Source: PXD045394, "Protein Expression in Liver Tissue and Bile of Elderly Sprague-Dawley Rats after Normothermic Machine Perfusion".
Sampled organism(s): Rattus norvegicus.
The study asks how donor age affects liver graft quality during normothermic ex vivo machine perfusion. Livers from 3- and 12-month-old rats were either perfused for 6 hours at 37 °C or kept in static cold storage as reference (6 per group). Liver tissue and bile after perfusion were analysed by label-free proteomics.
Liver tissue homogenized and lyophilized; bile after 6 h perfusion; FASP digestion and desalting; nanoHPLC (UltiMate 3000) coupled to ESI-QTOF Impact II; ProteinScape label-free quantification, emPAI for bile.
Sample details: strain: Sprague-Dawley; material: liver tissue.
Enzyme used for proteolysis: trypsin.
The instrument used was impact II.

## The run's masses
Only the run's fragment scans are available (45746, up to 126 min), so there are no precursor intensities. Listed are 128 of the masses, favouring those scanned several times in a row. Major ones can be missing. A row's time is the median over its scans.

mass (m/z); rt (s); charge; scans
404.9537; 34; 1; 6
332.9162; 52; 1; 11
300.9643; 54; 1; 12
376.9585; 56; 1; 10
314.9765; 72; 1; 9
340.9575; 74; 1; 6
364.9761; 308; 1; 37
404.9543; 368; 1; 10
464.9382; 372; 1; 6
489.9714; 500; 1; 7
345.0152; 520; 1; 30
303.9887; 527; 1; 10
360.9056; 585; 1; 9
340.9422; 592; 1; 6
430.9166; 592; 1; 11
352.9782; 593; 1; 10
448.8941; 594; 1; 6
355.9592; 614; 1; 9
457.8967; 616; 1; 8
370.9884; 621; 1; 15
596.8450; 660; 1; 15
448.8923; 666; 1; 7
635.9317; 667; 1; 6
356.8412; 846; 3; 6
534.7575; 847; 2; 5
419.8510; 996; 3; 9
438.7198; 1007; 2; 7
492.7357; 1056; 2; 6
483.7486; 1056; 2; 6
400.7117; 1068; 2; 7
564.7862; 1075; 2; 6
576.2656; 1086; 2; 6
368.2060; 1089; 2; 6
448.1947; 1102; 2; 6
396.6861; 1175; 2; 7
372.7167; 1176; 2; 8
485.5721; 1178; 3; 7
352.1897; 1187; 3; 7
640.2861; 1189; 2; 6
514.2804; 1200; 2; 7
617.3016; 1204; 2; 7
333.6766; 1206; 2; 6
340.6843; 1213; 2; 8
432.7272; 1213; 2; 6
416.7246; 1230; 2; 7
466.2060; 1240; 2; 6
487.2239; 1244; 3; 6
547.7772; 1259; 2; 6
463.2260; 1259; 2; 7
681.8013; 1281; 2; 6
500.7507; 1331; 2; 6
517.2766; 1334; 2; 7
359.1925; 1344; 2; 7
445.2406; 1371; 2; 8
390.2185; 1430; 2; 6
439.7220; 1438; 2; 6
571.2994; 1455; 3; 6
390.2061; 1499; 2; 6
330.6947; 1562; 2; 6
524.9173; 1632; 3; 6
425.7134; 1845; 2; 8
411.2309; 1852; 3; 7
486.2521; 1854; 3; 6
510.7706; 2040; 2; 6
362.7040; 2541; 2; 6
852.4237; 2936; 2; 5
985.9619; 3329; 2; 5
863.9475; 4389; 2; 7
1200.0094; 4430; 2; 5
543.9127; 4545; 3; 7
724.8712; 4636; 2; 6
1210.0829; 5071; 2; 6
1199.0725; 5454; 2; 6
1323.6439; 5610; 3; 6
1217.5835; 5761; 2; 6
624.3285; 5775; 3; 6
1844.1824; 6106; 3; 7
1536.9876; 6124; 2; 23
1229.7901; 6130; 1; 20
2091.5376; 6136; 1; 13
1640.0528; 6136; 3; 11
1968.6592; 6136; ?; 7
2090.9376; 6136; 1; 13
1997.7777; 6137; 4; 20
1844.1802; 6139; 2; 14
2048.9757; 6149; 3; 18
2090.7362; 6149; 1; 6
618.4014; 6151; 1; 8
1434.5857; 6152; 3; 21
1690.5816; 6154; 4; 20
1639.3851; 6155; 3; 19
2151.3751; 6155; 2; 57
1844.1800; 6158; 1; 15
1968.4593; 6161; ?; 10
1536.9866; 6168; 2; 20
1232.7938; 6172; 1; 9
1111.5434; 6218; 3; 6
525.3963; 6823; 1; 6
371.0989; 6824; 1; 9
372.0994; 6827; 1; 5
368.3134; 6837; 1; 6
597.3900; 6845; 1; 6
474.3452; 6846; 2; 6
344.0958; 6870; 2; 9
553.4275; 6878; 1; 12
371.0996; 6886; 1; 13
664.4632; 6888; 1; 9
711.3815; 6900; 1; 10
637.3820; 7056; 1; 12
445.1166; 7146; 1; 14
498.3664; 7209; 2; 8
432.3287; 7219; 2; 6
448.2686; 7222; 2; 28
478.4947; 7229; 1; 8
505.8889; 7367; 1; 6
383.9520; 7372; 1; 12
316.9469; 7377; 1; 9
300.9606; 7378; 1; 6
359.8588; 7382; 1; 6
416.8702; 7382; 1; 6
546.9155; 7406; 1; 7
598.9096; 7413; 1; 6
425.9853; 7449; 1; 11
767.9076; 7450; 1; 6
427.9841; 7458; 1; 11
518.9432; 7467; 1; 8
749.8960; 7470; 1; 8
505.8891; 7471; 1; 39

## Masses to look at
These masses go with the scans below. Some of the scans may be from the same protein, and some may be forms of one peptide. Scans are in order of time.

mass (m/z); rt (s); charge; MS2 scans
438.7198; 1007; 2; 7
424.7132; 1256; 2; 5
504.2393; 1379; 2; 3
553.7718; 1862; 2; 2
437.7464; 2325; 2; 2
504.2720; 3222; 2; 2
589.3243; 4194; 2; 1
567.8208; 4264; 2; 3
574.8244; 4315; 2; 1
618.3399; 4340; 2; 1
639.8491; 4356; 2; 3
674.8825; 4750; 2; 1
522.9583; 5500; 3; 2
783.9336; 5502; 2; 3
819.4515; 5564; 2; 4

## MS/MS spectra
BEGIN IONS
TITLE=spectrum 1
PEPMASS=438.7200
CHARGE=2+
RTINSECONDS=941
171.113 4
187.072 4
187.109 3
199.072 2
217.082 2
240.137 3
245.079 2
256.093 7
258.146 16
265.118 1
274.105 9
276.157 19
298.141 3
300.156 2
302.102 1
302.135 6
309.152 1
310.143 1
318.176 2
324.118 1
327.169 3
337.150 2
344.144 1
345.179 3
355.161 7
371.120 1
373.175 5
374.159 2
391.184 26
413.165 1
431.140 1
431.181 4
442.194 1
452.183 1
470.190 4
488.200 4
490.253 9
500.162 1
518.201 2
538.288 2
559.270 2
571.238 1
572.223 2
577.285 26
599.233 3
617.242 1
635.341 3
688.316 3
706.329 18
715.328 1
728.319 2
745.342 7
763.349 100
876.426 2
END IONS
Marked peaks: b2 171.11; int(GE) 187.07; int(SV) 187.11; int(ES-H2O) 199.07; int(ES) 217.08; int(DE) 245.08; int(GES-H2O) 256.09; y2-H2O 258.15; int(GES) 274.11; y2 276.16; b3 300.16; int(SVD) 302.14; int(VDE) 344.14; y3-H2O 373.18; y3-NH3 374.16; y3 391.18; int(ESVD) 431.18; y4 490.25; y5-H2O 559.27; y5 577.29; y6-H2O 688.32; y6 706.33; y7-H2O 745.34; y7 763.35
Proposed sequence: IGESVDEK (0.99)
Protein: Carbamoyl-phosphate synthase [ammonia], mitochondrial (Cps1, P07756)

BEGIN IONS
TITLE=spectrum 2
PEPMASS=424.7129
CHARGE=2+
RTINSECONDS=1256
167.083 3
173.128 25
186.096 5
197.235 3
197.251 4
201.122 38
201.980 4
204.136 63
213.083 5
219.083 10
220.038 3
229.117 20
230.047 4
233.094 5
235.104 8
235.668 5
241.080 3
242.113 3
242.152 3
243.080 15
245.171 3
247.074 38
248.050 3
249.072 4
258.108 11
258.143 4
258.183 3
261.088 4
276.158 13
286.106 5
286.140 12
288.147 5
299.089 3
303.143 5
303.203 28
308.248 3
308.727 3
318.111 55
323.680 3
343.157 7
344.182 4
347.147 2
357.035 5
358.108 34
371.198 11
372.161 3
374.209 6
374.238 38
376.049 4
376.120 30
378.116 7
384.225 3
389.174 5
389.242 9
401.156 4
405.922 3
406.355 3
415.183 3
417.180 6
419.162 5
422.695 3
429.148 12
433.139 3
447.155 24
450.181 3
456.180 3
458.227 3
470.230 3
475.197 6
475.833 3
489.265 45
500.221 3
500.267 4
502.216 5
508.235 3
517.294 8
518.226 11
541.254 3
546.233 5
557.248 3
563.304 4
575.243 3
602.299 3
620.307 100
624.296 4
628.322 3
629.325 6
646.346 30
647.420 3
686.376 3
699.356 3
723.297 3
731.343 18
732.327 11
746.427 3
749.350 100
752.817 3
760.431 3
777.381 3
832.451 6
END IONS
Marked peaks: a2 201.12; y2 204.14; b2 229.12; int(EM-CO) 233.09; int(EM-H2O) 243.08; int(MD) 247.07; int(EM) 261.09; int(DAV) 286.14; y3 303.20; int(MDA) 318.11; int(EMD-H2O) 358.11; y4 374.24; int(EMD) 376.12; int(MDAV) 417.18; int(EMDA) 447.16; y5 489.27; a5 518.23; b5 546.23; y6-H2O 602.30; y6 620.31; y7-H2O 731.34; y7-NH3 732.33; y7 749.35
Proposed sequence: VEMDAVGK (0.99)
Protein: Carbamoyl-phosphate synthase [ammonia], mitochondrial (Cps1, P07756)

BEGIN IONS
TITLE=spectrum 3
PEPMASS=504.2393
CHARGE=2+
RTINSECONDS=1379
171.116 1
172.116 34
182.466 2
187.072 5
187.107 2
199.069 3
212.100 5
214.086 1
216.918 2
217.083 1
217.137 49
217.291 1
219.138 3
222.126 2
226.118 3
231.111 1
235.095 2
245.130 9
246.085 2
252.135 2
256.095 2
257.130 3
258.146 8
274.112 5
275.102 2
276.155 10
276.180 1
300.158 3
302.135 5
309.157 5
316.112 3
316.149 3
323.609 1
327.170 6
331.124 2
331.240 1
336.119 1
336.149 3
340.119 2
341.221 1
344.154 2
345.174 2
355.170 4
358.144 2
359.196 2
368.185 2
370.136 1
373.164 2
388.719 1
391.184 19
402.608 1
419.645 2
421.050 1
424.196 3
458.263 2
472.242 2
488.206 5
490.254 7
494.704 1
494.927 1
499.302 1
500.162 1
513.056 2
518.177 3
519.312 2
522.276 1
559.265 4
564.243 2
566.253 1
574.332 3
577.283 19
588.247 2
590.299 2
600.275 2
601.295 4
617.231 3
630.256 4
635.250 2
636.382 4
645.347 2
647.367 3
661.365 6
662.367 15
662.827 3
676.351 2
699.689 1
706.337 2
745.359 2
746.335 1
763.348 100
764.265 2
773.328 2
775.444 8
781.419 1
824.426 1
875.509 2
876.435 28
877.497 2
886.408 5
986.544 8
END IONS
Relative to scan 1, the neutral mass is about 131.04 Da heavier. Shared peaks include that scan's y2, y3, y4, y5, y6 and y7.
Marked peaks: int(GE) 187.07; int(SV) 187.11; int(ES) 217.08; a2 217.14; b2 245.13; y2-H2O 258.15; y2 276.16; int(IGE) 300.16; int(SVD) 302.14; int(ESV) 316.15; y3 391.18; y4-H2O 472.24; y4 490.25; y5-H2O 559.27; y5 577.28; y6 706.34; y7 763.35; y8 876.44
Proposed sequence: MIGESVDEK (0.99)
Protein: Carbamoyl-phosphate synthase [ammonia], mitochondrial (Cps1, P07756)

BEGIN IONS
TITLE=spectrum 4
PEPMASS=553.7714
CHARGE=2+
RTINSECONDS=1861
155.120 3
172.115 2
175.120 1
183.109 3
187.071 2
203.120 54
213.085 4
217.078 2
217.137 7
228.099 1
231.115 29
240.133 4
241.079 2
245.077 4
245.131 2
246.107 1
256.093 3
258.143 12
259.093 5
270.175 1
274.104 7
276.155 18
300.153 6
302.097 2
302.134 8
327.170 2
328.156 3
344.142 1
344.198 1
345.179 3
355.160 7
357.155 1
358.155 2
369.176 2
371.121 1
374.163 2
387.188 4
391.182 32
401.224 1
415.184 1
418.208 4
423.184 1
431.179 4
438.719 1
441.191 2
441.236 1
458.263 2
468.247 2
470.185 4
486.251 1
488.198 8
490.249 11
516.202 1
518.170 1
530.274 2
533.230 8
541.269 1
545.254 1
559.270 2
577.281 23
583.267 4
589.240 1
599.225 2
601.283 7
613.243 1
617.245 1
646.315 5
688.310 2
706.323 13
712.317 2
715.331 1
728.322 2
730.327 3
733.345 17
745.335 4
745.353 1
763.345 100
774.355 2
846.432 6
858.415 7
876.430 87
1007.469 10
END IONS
Against scan 3, the neutral mass is about 99.06 Da heavier. The peaks in common include scan 3's y2, y3, y4, y5, y6, y7 and y8. Moved by the same mass: scan 3's b2 to 344.20 (b3 here).
Marked peaks: int(GE) 187.07; a2 203.12; int(MI-CO) 217.14; b2 231.12; int(DE) 245.08; int(MI) 245.13; int(GES-H2O) 256.09; y2-H2O 258.14; int(GES) 274.10; y2 276.16; int(IGE) 300.15; int(SVD) 302.13; int(VDE) 344.14; b3 344.20; int(IGES) 387.19; y3 391.18; b4 401.22; int(ESVD) 431.18; y8^2 438.72; y4 490.25; p-NH3^2 545.25; y5-H2O 559.27; y5 577.28; y6-H2O 688.31; y6 706.32; y7-H2O 745.34; y7 763.35; y8-H2O 858.42; y8 876.43; y9 1007.47
Proposed sequence: VMIGESVDEK (0.99)
Protein: Carbamoyl-phosphate synthase [ammonia], mitochondrial (Cps1, P07756)

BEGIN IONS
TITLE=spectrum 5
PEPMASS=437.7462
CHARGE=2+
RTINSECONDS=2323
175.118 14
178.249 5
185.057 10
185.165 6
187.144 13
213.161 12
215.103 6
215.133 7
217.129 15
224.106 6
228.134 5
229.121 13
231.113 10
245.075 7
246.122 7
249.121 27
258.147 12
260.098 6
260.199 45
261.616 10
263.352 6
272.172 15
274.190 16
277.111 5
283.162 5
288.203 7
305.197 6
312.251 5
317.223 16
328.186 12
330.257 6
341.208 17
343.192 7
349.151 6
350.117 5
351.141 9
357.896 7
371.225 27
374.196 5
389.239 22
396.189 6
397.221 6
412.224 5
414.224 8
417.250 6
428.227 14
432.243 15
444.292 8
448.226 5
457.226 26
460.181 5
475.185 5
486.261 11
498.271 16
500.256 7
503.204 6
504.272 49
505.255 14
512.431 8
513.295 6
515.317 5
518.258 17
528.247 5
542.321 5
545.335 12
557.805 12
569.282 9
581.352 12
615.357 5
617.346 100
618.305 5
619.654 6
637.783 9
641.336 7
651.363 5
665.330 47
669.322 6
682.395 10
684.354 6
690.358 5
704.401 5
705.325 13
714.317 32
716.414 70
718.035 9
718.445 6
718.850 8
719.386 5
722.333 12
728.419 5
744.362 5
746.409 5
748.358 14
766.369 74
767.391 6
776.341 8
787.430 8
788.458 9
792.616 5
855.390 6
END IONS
Marked peaks: b3 258.15; y2 260.20; int(VLD) 328.19; b4 371.23; y3 389.24; b5 486.26; y4 504.27; y5 617.35; y6 716.41
Proposed sequence: SAVLDELK (0.95)
Protein: Carbamoyl-phosphate synthase [ammonia], mitochondrial (Cps1, P07756)

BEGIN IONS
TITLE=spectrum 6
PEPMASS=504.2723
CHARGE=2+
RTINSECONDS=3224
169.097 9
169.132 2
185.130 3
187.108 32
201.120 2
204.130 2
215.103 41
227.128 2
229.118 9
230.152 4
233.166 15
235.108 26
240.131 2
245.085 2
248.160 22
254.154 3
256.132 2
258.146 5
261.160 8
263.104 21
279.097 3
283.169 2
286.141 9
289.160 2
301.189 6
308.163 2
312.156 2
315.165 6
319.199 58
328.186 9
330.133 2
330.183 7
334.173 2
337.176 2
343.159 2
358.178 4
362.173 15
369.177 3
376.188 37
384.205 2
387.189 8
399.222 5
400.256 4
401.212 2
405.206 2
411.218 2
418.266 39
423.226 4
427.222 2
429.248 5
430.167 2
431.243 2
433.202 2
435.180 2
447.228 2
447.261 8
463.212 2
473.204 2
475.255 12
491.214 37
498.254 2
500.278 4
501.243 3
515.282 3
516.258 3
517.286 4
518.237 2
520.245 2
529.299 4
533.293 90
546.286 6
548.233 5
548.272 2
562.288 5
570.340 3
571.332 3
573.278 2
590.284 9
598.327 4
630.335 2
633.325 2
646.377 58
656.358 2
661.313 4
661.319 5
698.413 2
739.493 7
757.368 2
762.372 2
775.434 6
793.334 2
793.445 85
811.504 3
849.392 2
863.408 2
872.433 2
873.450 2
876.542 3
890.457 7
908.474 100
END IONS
Marked peaks: a2 187.11; y4-NH3^2 201.12; b2 215.10; int(ID) 229.12; y2-H2O 230.15; int(FI-CO) 233.17; int(DF-CO) 235.11; y2 248.16; y5-H2O^2 258.15; int(FI) 261.16; int(DF) 263.10; int(DVA) 286.14; y3-H2O 301.19; y3 319.20; int(IDV) 328.19; a3 334.17; b3 362.17; int(DFI) 376.19; int(DVAT) 387.19; int(IDVA) 399.22; y4-H2O 400.26; y4 418.27; a4 447.26; b4 475.26; int(DFID) 491.21; y5-H2O 515.28; y5 533.29; a5 562.29; b5 590.28; y6 646.38; y7-H2O 775.43; y7 793.45; y8-H2O 890.46; y8 908.47
Proposed sequence: VDFIDVATK (0.99)
Protein: Carbamoyl-phosphate synthase [ammonia], mitochondrial (Cps1, P07756)

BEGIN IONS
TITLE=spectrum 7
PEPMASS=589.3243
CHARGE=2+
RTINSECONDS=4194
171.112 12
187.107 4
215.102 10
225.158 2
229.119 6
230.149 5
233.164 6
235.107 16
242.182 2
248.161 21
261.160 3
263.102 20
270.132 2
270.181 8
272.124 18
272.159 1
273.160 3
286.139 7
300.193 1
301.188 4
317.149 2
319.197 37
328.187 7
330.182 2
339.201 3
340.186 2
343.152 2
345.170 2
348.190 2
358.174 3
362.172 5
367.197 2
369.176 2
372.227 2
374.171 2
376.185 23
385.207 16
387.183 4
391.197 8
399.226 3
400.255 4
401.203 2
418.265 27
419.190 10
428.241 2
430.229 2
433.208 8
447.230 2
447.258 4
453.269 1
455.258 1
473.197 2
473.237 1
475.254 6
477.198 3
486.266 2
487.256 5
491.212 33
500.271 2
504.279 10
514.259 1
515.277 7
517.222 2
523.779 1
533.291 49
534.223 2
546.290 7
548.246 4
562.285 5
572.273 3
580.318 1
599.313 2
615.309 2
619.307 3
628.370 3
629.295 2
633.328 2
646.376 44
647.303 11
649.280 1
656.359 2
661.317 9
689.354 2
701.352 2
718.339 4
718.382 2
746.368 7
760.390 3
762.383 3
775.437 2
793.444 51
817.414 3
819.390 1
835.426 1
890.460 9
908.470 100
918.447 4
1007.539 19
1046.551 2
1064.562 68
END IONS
Relative to scan 6, the neutral mass is about 170.10 Da heavier. Recurring here: scan 6's y2, y3, y4, y5, y6, y7 and y8. Shifted by that mass: scan 6's b2 to 385.21 (b4 here), b5 to 760.39 (b7 here).
Marked peaks: b2 171.11; int(VD-CO) 187.11; int(VD) 215.10; int(ID) 229.12; y2-H2O 230.15; int(FI-CO) 233.16; int(DF-CO) 235.11; y2 248.16; int(FI) 261.16; int(DF) 263.10; b3 270.18; int(GVD) 272.12; int(VAT) 272.16; int(DVA) 286.14; y3-H2O 301.19; y3 319.20; int(IDV) 328.19; int(VDF) 362.17; b4-H2O 367.20; int(DFI) 376.19; b4 385.21; int(IDVA) 399.23; y4-H2O 400.26; y4 418.27; int(GVDF) 419.19; int(VDFI) 475.25; int(DFID) 491.21; y5-H2O 515.28; y10-H2O^2 523.78; y5 533.29; p-H2O^2 580.32; y6-H2O 628.37; y6 646.38; b7 760.39; y7-H2O 775.44; y7 793.44; y8-H2O 890.46; y8 908.47; y9 1007.54; y10-H2O 1046.55; y10 1064.56
Proposed sequence: LGVDFIDVATK (0.99)
Protein: Carbamoyl-phosphate synthase [ammonia], mitochondrial (Cps1, P07756)

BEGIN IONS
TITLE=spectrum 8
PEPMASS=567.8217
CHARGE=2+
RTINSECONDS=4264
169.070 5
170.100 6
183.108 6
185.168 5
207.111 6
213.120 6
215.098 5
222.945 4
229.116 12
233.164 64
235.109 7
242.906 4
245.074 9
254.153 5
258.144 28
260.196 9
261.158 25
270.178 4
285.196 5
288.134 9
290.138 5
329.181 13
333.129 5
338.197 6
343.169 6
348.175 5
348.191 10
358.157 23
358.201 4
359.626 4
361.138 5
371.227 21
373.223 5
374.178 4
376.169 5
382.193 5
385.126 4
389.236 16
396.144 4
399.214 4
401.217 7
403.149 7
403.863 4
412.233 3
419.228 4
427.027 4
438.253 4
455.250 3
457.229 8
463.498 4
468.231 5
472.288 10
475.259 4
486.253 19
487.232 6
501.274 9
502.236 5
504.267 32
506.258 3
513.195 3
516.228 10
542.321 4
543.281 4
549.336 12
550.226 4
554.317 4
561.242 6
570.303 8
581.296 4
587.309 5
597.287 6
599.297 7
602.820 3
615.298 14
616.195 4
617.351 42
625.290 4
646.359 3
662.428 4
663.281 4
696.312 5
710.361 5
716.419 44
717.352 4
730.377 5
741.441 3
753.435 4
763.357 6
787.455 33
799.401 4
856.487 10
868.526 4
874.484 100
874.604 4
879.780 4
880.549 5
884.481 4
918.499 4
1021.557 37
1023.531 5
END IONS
Compared with scan 5, this peptide measures about 260.15 Da heavier. Shared peaks include that scan's y2, y3, y4, y5 and y6.
Marked peaks: int(FS-CO) 207.11; int(LD) 229.12; a2 233.16; int(FS) 235.11; int(DE) 245.07; int(SAV) 258.14; y2 260.20; b2 261.16; b3 348.19; int(LDE) 358.16; y3-H2O 371.23; y3 389.24; b4-H2O 401.22; b4 419.23; int(VLDE) 457.23; y4-H2O 486.25; y4-NH3 487.23; y4 504.27; y5 617.35; y6 716.42; y7 787.46; y8-H2O 856.49; y8 874.48; y9 1021.56
Proposed sequence: IFSAVLDELK (0.99)
Protein: Carbamoyl-phosphate synthase [ammonia], mitochondrial (Cps1, P07756)

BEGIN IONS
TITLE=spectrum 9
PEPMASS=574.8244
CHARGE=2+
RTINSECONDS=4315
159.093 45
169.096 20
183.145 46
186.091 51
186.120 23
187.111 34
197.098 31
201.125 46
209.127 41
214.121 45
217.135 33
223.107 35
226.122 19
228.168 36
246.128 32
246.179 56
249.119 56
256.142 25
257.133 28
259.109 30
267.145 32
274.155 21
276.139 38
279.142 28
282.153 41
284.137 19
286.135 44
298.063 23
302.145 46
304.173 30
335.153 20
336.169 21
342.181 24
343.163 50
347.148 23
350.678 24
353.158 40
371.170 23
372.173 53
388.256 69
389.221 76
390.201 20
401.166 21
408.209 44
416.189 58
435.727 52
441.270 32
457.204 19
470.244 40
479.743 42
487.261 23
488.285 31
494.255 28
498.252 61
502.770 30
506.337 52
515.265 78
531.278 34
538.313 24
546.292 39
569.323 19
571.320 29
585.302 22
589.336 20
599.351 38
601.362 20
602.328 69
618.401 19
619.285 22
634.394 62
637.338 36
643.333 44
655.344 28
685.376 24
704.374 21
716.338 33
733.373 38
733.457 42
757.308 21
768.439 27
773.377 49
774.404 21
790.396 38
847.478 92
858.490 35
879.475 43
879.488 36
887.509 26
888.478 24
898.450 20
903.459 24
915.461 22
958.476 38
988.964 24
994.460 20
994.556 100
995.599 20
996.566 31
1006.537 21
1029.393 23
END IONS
Marked peaks: y2-H2O 228.17; y2 246.18; a3 274.16; b3-H2O 284.14; b3 302.15; b4 416.19; a5 487.26; y4 506.34; b5 515.27; y5 634.39; y6 733.46; b7 790.40; b8 903.46; y8 994.56
Proposed sequence: GPFNVQFLVK (0.99)
Protein: Carbamoyl-phosphate synthase [ammonia], mitochondrial (Cps1, P07756)

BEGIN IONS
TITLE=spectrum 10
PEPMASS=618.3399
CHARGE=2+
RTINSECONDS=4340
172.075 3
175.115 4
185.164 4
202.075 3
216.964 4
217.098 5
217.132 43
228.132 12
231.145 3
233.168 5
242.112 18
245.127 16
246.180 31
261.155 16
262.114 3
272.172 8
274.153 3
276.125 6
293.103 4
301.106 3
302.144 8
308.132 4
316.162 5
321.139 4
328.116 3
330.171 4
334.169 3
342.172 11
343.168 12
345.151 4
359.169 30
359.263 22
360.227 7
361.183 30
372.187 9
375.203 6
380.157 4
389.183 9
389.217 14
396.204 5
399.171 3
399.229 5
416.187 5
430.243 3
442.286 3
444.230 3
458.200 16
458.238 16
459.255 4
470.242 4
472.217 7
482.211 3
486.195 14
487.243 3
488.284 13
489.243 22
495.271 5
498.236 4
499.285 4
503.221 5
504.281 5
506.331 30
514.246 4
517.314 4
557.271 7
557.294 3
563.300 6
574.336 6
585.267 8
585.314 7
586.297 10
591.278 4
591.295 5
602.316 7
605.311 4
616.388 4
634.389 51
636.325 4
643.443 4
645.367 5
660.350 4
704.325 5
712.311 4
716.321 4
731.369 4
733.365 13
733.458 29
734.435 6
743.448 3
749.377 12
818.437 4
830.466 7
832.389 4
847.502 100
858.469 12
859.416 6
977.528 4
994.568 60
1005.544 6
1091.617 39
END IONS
Against scan 9, this peptide measures about 87.03 Da heavier. The peaks in common include that scan's y2, y4, y5, y6 and y8. Shifted by that mass: scan 9's b3 to 389.18 (b4 here), b4 to 503.22 (b5 here).
Marked peaks: int(PF-CO) 217.13; int(VQ) 228.13; b3 242.11; int(PF) 245.13; y2 246.18; int(PFN) 359.17; y3 359.26; int(FLV) 360.23; a4 361.18; int(VQF) 375.20; b4 389.18; int(QFL) 389.22; int(PFNV) 458.24; b5-NH3 486.20; int(VQFL) 488.28; int(FNVQ) 489.24; b5 503.22; y4 506.33; b6-NH3 585.27; int(PFNVQ) 586.30; y5 634.39; int(PFNVQF) 733.37; y6 733.46; y7-NH3 830.47; y7 847.50; y8 994.57; y9 1091.62
Proposed sequence: SGPFNVQFLVK (0.99)
Protein: Carbamoyl-phosphate synthase [ammonia], mitochondrial (Cps1, P07756)

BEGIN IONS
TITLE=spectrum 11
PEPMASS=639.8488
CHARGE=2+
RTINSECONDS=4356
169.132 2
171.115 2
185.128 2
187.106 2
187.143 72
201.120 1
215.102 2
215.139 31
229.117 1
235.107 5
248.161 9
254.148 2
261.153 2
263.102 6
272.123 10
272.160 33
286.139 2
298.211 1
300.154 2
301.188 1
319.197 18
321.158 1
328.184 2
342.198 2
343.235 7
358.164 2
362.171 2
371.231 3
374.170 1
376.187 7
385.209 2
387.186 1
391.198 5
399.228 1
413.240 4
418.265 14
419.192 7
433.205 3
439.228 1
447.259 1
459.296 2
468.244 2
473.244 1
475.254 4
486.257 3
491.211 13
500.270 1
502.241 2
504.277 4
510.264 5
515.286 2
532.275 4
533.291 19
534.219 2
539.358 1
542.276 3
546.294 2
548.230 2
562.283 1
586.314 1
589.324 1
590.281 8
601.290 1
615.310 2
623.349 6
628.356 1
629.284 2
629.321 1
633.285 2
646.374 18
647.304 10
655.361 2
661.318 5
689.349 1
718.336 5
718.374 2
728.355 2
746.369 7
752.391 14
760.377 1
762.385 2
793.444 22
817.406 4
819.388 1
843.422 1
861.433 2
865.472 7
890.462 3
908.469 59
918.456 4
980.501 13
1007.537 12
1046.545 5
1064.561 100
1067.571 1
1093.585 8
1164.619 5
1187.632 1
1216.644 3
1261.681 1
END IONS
Against scan 7, this peptide measures about 101.05 Da heavier. The peaks in common include scan 7's y3, y4, y5, y6, y7, y8, y9 and y10. Shifted by that mass: scan 7's b2 to 272.16 (b3 here), b3 to 371.23 (b4 here), b4 to 486.26 (b5 here), b7 to 861.43 (b8 here).
Marked peaks: int(VD-CO) 187.11; a2 187.14; int(VD) 215.10; b2 215.14; int(ID) 229.12; int(DF-CO) 235.11; y2 248.16; b3-H2O 254.15; int(DF) 263.10; int(GVD) 272.12; b3 272.16; int(DVA) 286.14; y3-H2O 301.19; y3 319.20; int(IDV) 328.18; a4 343.24; int(VDF) 362.17; b4 371.23; int(DFI) 376.19; int(LGVD) 385.21; int(DVAT) 387.19; y4 418.27; int(GVDF) 419.19; b5-H2O 468.24; int(VDFI) 475.25; b5 486.26; int(DFID) 491.21; y9^2 504.28; y5-H2O 515.29; y5 533.29; y11^2 589.32; b6-H2O 615.31; y6 646.37; y7 793.44; b8-H2O 843.42; b8 861.43; y8-H2O 890.46; y8 908.47; y9 1007.54; y10-H2O 1046.55; y10 1064.56
Proposed sequence: TLGVDFIDVATK (0.99)
Protein: Carbamoyl-phosphate synthase [ammonia], mitochondrial (Cps1, P07756)

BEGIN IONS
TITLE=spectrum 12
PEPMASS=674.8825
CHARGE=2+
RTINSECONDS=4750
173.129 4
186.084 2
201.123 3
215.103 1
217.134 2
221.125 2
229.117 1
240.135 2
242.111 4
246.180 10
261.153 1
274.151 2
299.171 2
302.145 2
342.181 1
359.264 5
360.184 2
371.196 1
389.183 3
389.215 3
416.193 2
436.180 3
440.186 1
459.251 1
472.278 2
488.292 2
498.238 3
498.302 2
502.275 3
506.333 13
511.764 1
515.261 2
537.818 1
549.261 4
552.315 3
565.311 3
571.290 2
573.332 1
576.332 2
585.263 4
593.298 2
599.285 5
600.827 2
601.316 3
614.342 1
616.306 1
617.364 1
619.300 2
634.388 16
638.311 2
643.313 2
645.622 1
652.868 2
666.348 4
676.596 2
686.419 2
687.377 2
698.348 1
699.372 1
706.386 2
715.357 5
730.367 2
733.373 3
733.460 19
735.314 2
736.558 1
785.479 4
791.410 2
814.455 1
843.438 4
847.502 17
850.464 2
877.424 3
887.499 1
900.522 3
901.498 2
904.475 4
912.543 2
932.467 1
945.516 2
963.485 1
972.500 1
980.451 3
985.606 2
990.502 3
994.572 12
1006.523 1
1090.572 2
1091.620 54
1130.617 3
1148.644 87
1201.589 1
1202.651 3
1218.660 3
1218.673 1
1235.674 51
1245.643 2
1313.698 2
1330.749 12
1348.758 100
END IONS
Relative to scan 10, this peptide measures about 113.09 Da heavier. The peaks in common include that scan's y2, y3, y4, y5, y6, y7, y8 and y9. Moved by the same mass: that scan's b5 to 616.31 (b6 here).
Marked peaks: a2 173.13; b2 201.12; b3-H2O 240.14; int(SGP) 242.11; y2 246.18; y3 359.26; int(SGPF) 389.18; int(QFL) 389.22; int(GPFN) 416.19; y4 506.33; b6-NH3 599.29; b6 616.31; y5-NH3 617.36; y5 634.39; b7-NH3 698.35; y6 733.46; b8 843.44; y7 847.50; b9-H2O 972.50; b9 990.50; y8 994.57; y9 1091.62; y10 1148.64; b11 1202.65; y11-NH3 1218.66; y11 1235.67; p 1348.76
Proposed sequence: ISGPFNVQFLVK (0.99)
Protein: Carbamoyl-phosphate synthase [ammonia], mitochondrial (Cps1, P07756)

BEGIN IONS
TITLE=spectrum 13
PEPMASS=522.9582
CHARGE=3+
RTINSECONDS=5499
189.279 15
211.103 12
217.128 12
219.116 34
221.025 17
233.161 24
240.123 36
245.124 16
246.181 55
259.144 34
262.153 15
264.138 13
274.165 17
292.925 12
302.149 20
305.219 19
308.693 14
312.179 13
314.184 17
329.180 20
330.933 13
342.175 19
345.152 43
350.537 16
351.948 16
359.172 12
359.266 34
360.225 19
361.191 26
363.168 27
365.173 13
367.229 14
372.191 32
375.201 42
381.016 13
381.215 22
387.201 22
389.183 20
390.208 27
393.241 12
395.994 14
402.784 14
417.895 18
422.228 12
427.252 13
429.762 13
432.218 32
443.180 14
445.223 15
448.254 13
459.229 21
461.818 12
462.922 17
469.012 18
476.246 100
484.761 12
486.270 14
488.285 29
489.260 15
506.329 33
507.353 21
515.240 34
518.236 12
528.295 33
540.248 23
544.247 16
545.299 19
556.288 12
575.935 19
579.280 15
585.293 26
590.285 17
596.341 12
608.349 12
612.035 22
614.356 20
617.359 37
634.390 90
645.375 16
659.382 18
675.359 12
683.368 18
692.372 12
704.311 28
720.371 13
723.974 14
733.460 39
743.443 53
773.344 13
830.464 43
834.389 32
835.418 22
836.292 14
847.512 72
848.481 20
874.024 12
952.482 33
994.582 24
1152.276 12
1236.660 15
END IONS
Compared with scan 12, this peptide measures about 218.10 Da heavier. The peaks in common include that scan's y2, y3, y4, y5, y6, y7 and y8.
Marked peaks: b2 219.12; y2 246.18; int(GPF) 302.15; b3-H2O 314.18; int(AISG) 329.18; int(NVQ) 342.18; int(PFN) 359.17; y3 359.27; y6^2 367.23; int(VQF) 375.20; int(SGPF) 389.18; a5 448.25; b5 476.25; int(VQFL) 488.29; y4 506.33; y5-NH3 617.36; y5 634.39; a7 692.37; b7 720.37; y6 733.46; y7-NH3 830.46; y7 847.51; y8 994.58
Proposed sequence: FAISGPFNVQFLVK (0.99)
Protein: Carbamoyl-phosphate synthase [ammonia], mitochondrial (Cps1, P07756)

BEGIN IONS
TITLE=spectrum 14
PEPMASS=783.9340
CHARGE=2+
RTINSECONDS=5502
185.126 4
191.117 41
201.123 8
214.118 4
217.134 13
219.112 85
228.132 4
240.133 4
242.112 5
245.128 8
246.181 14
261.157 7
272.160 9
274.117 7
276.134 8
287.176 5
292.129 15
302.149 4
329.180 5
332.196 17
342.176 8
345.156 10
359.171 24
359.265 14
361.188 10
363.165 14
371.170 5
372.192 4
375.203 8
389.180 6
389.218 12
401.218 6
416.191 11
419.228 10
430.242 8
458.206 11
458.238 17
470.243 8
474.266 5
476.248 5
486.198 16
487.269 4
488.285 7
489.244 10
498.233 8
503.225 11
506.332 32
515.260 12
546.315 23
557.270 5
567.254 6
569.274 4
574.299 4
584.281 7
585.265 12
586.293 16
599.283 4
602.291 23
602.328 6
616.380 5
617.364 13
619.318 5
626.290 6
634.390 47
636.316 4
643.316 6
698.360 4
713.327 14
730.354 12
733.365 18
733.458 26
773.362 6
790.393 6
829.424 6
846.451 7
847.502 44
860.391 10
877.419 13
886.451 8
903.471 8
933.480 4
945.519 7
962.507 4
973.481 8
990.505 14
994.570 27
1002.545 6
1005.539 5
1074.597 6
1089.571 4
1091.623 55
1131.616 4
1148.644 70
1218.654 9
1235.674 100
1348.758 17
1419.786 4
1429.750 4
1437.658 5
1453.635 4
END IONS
Same neutral mass as scan 13, in a different charge state and at about the same time. Shared peaks include scan 13's b5, y2, y3, y4, y5, y6, y7 and y8.
Marked peaks: a2 191.12; int(IS) 201.12; int(NV) 214.12; int(PF-CO) 217.13; b2 219.11; int(VQ) 228.13; int(SGP) 242.11; int(PF) 245.13; y2 246.18; int(FL) 261.16; int(AIS) 272.16; int(QF) 276.13; int(GPF) 302.15; int(AISG) 329.18; b3 332.20; int(NVQ) 342.18; int(PFN) 359.17; y3 359.27; int(FNV) 361.19; int(VQF) 375.20; int(SGPF) 389.18; int(QFL) 389.22; b4-H2O 401.22; int(GPFN) 416.19; b4 419.23; b5-H2O 458.24; b5 476.25; int(VQFL) 488.29; int(FNVQ) 489.24; y4 506.33; y9^2 546.32; int(PFNVQ) 586.29; y5-NH3 617.36; y5 634.39; int(PFNVQF) 733.37; y6 733.46; y7 847.50; b9 933.48; y8 994.57; y9-NH3 1074.60; y9 1091.62; y10-NH3 1131.62; y10 1148.64; y11-NH3 1218.65; y11 1235.67; y12 1348.76; y13 1419.79
Proposed sequence: FAISGPFNVQFLVK (0.99)
Protein: Carbamoyl-phosphate synthase [ammonia], mitochondrial (Cps1, P07756)

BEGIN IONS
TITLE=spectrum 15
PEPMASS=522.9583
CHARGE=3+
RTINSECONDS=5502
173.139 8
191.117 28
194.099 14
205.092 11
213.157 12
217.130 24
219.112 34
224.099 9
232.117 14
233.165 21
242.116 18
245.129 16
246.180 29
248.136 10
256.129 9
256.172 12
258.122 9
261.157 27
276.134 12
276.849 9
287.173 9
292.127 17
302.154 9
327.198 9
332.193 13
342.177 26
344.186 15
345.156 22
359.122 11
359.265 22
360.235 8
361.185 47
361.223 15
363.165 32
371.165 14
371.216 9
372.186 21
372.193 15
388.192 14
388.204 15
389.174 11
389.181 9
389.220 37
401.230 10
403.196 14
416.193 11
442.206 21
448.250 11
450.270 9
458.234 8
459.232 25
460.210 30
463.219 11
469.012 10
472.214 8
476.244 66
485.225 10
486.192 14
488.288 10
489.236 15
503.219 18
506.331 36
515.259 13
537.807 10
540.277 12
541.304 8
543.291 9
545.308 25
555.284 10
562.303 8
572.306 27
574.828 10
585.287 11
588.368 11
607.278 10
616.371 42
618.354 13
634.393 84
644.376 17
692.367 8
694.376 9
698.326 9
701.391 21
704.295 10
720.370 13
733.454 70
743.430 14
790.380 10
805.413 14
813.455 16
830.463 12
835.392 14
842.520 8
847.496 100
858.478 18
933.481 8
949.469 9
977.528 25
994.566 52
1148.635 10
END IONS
Same precursor as scan 13 and at about the same time. The peaks in common include that scan's b7, y2, y3, y4, y5, y6, y7 and y8.
Marked peaks: a2 191.12; b2 219.11; y2 246.18; b3 332.19; int(NVQ) 342.18; y3 359.27; int(FNV) 361.19; int(SGPF) 389.18; int(GPFN) 416.19; a5 448.25; b5-H2O 458.23; b5 476.24; int(VQFL) 488.29; y4 506.33; y9-NH3^2 537.81; b6-H2O 555.28; y10^2 574.83; y11^2 618.35; y5 634.39; y13-H2O^2 701.39; b7 720.37; y6 733.45; y7-NH3 830.46; y7 847.50; b9 933.48; y8-NH3 977.53; y8 994.57; y10 1148.64
Proposed sequence: FAISGPFNVQFLVK (0.99)
Protein: Carbamoyl-phosphate synthase [ammonia], mitochondrial (Cps1, P07756)

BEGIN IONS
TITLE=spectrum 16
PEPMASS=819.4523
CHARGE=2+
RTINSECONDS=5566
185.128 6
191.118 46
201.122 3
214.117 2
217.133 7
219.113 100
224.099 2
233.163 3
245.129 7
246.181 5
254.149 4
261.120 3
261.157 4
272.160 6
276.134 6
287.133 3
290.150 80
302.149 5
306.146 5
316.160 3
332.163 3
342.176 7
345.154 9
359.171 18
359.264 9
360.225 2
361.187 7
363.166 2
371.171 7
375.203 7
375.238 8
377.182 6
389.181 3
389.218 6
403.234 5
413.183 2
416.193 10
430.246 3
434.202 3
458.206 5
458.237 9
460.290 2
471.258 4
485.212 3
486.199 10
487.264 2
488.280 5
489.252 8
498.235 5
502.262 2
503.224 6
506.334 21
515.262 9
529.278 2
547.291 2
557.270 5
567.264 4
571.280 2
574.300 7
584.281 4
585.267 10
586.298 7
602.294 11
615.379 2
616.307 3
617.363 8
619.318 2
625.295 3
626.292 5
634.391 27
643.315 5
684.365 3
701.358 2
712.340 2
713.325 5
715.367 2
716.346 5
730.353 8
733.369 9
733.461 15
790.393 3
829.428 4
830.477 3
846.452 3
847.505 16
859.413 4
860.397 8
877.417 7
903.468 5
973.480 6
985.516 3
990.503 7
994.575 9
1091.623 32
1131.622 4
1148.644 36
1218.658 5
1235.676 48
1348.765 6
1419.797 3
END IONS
Against scan 14, the neutral mass is about 71.04 Da heavier. Shared peaks include scan 14's y6, y7, y8, y9, y10, y11, y12 and y13. Moved by the same mass: scan 14's b2 to 290.15 (b3 here), b3 to 403.23 (b4 here), b5 to 547.29 (b6 here).
Marked peaks: int(AI) 185.13; a2 191.12; int(IS) 201.12; int(NV) 214.12; int(PF-CO) 217.13; b2 219.11; int(PF) 245.13; y2 246.18; int(AIS-H2O) 254.15; int(AIS) 272.16; int(QF) 276.13; b3 290.15; int(GPF) 302.15; int(NVQ) 342.18; int(PFN) 359.17; y3 359.26; int(FLV) 360.23; int(FNV) 361.19; int(VQF) 375.20; a4 375.24; int(SGPF) 389.18; int(QFL) 389.22; b4 403.23; int(GPFN) 416.19; int(PFNV) 458.24; y4 506.33; b6-H2O 529.28; b6 547.29; int(PFNVQ) 586.30; y5-NH3 617.36; y5 634.39; int(PFNVQF) 733.37; y6 733.46; y7-NH3 830.48; y7 847.51; y8 994.58; y9 1091.62; y10-NH3 1131.62; y10 1148.64; y11-NH3 1218.66; y11 1235.68; y12 1348.77; y13 1419.80
Proposed sequence: AFAISGPFNVQFLVK (0.99)
Protein: Carbamoyl-phosphate synthase [ammonia], mitochondrial (Cps1, P07756)

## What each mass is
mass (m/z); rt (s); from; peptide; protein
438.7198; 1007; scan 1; IGESVDEK; Cps1
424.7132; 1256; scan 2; VEMDAVGK; Cps1
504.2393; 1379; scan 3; MIGESVDEK; Cps1
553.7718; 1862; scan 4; VMIGESVDEK; Cps1
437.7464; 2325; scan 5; SAVLDELK; Cps1
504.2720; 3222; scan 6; VDFIDVATK; Cps1
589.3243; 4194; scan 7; LGVDFIDVATK; Cps1
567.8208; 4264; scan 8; IFSAVLDELK; Cps1
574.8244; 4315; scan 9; GPFNVQFLVK; Cps1
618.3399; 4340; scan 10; SGPFNVQFLVK; Cps1
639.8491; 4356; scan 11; TLGVDFIDVATK; Cps1
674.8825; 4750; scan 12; ISGPFNVQFLVK; Cps1
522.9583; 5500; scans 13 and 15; FAISGPFNVQFLVK; Cps1
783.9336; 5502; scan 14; FAISGPFNVQFLVK; Cps1
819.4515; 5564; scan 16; AFAISGPFNVQFLVK; Cps1

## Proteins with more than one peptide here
- Scans 1, 2, 3, 4, 5, 6, 7, 8, 9, 10, 11, 12, 13, 14, 15 and 16: 14 peptides of Carbamoyl-phosphate synthase [ammonia], mitochondrial (Cps1, P07756). These scans cover residues 1091-1100, 1176-1183, 1233-1247 and 1270-1291 of its 1500 residues.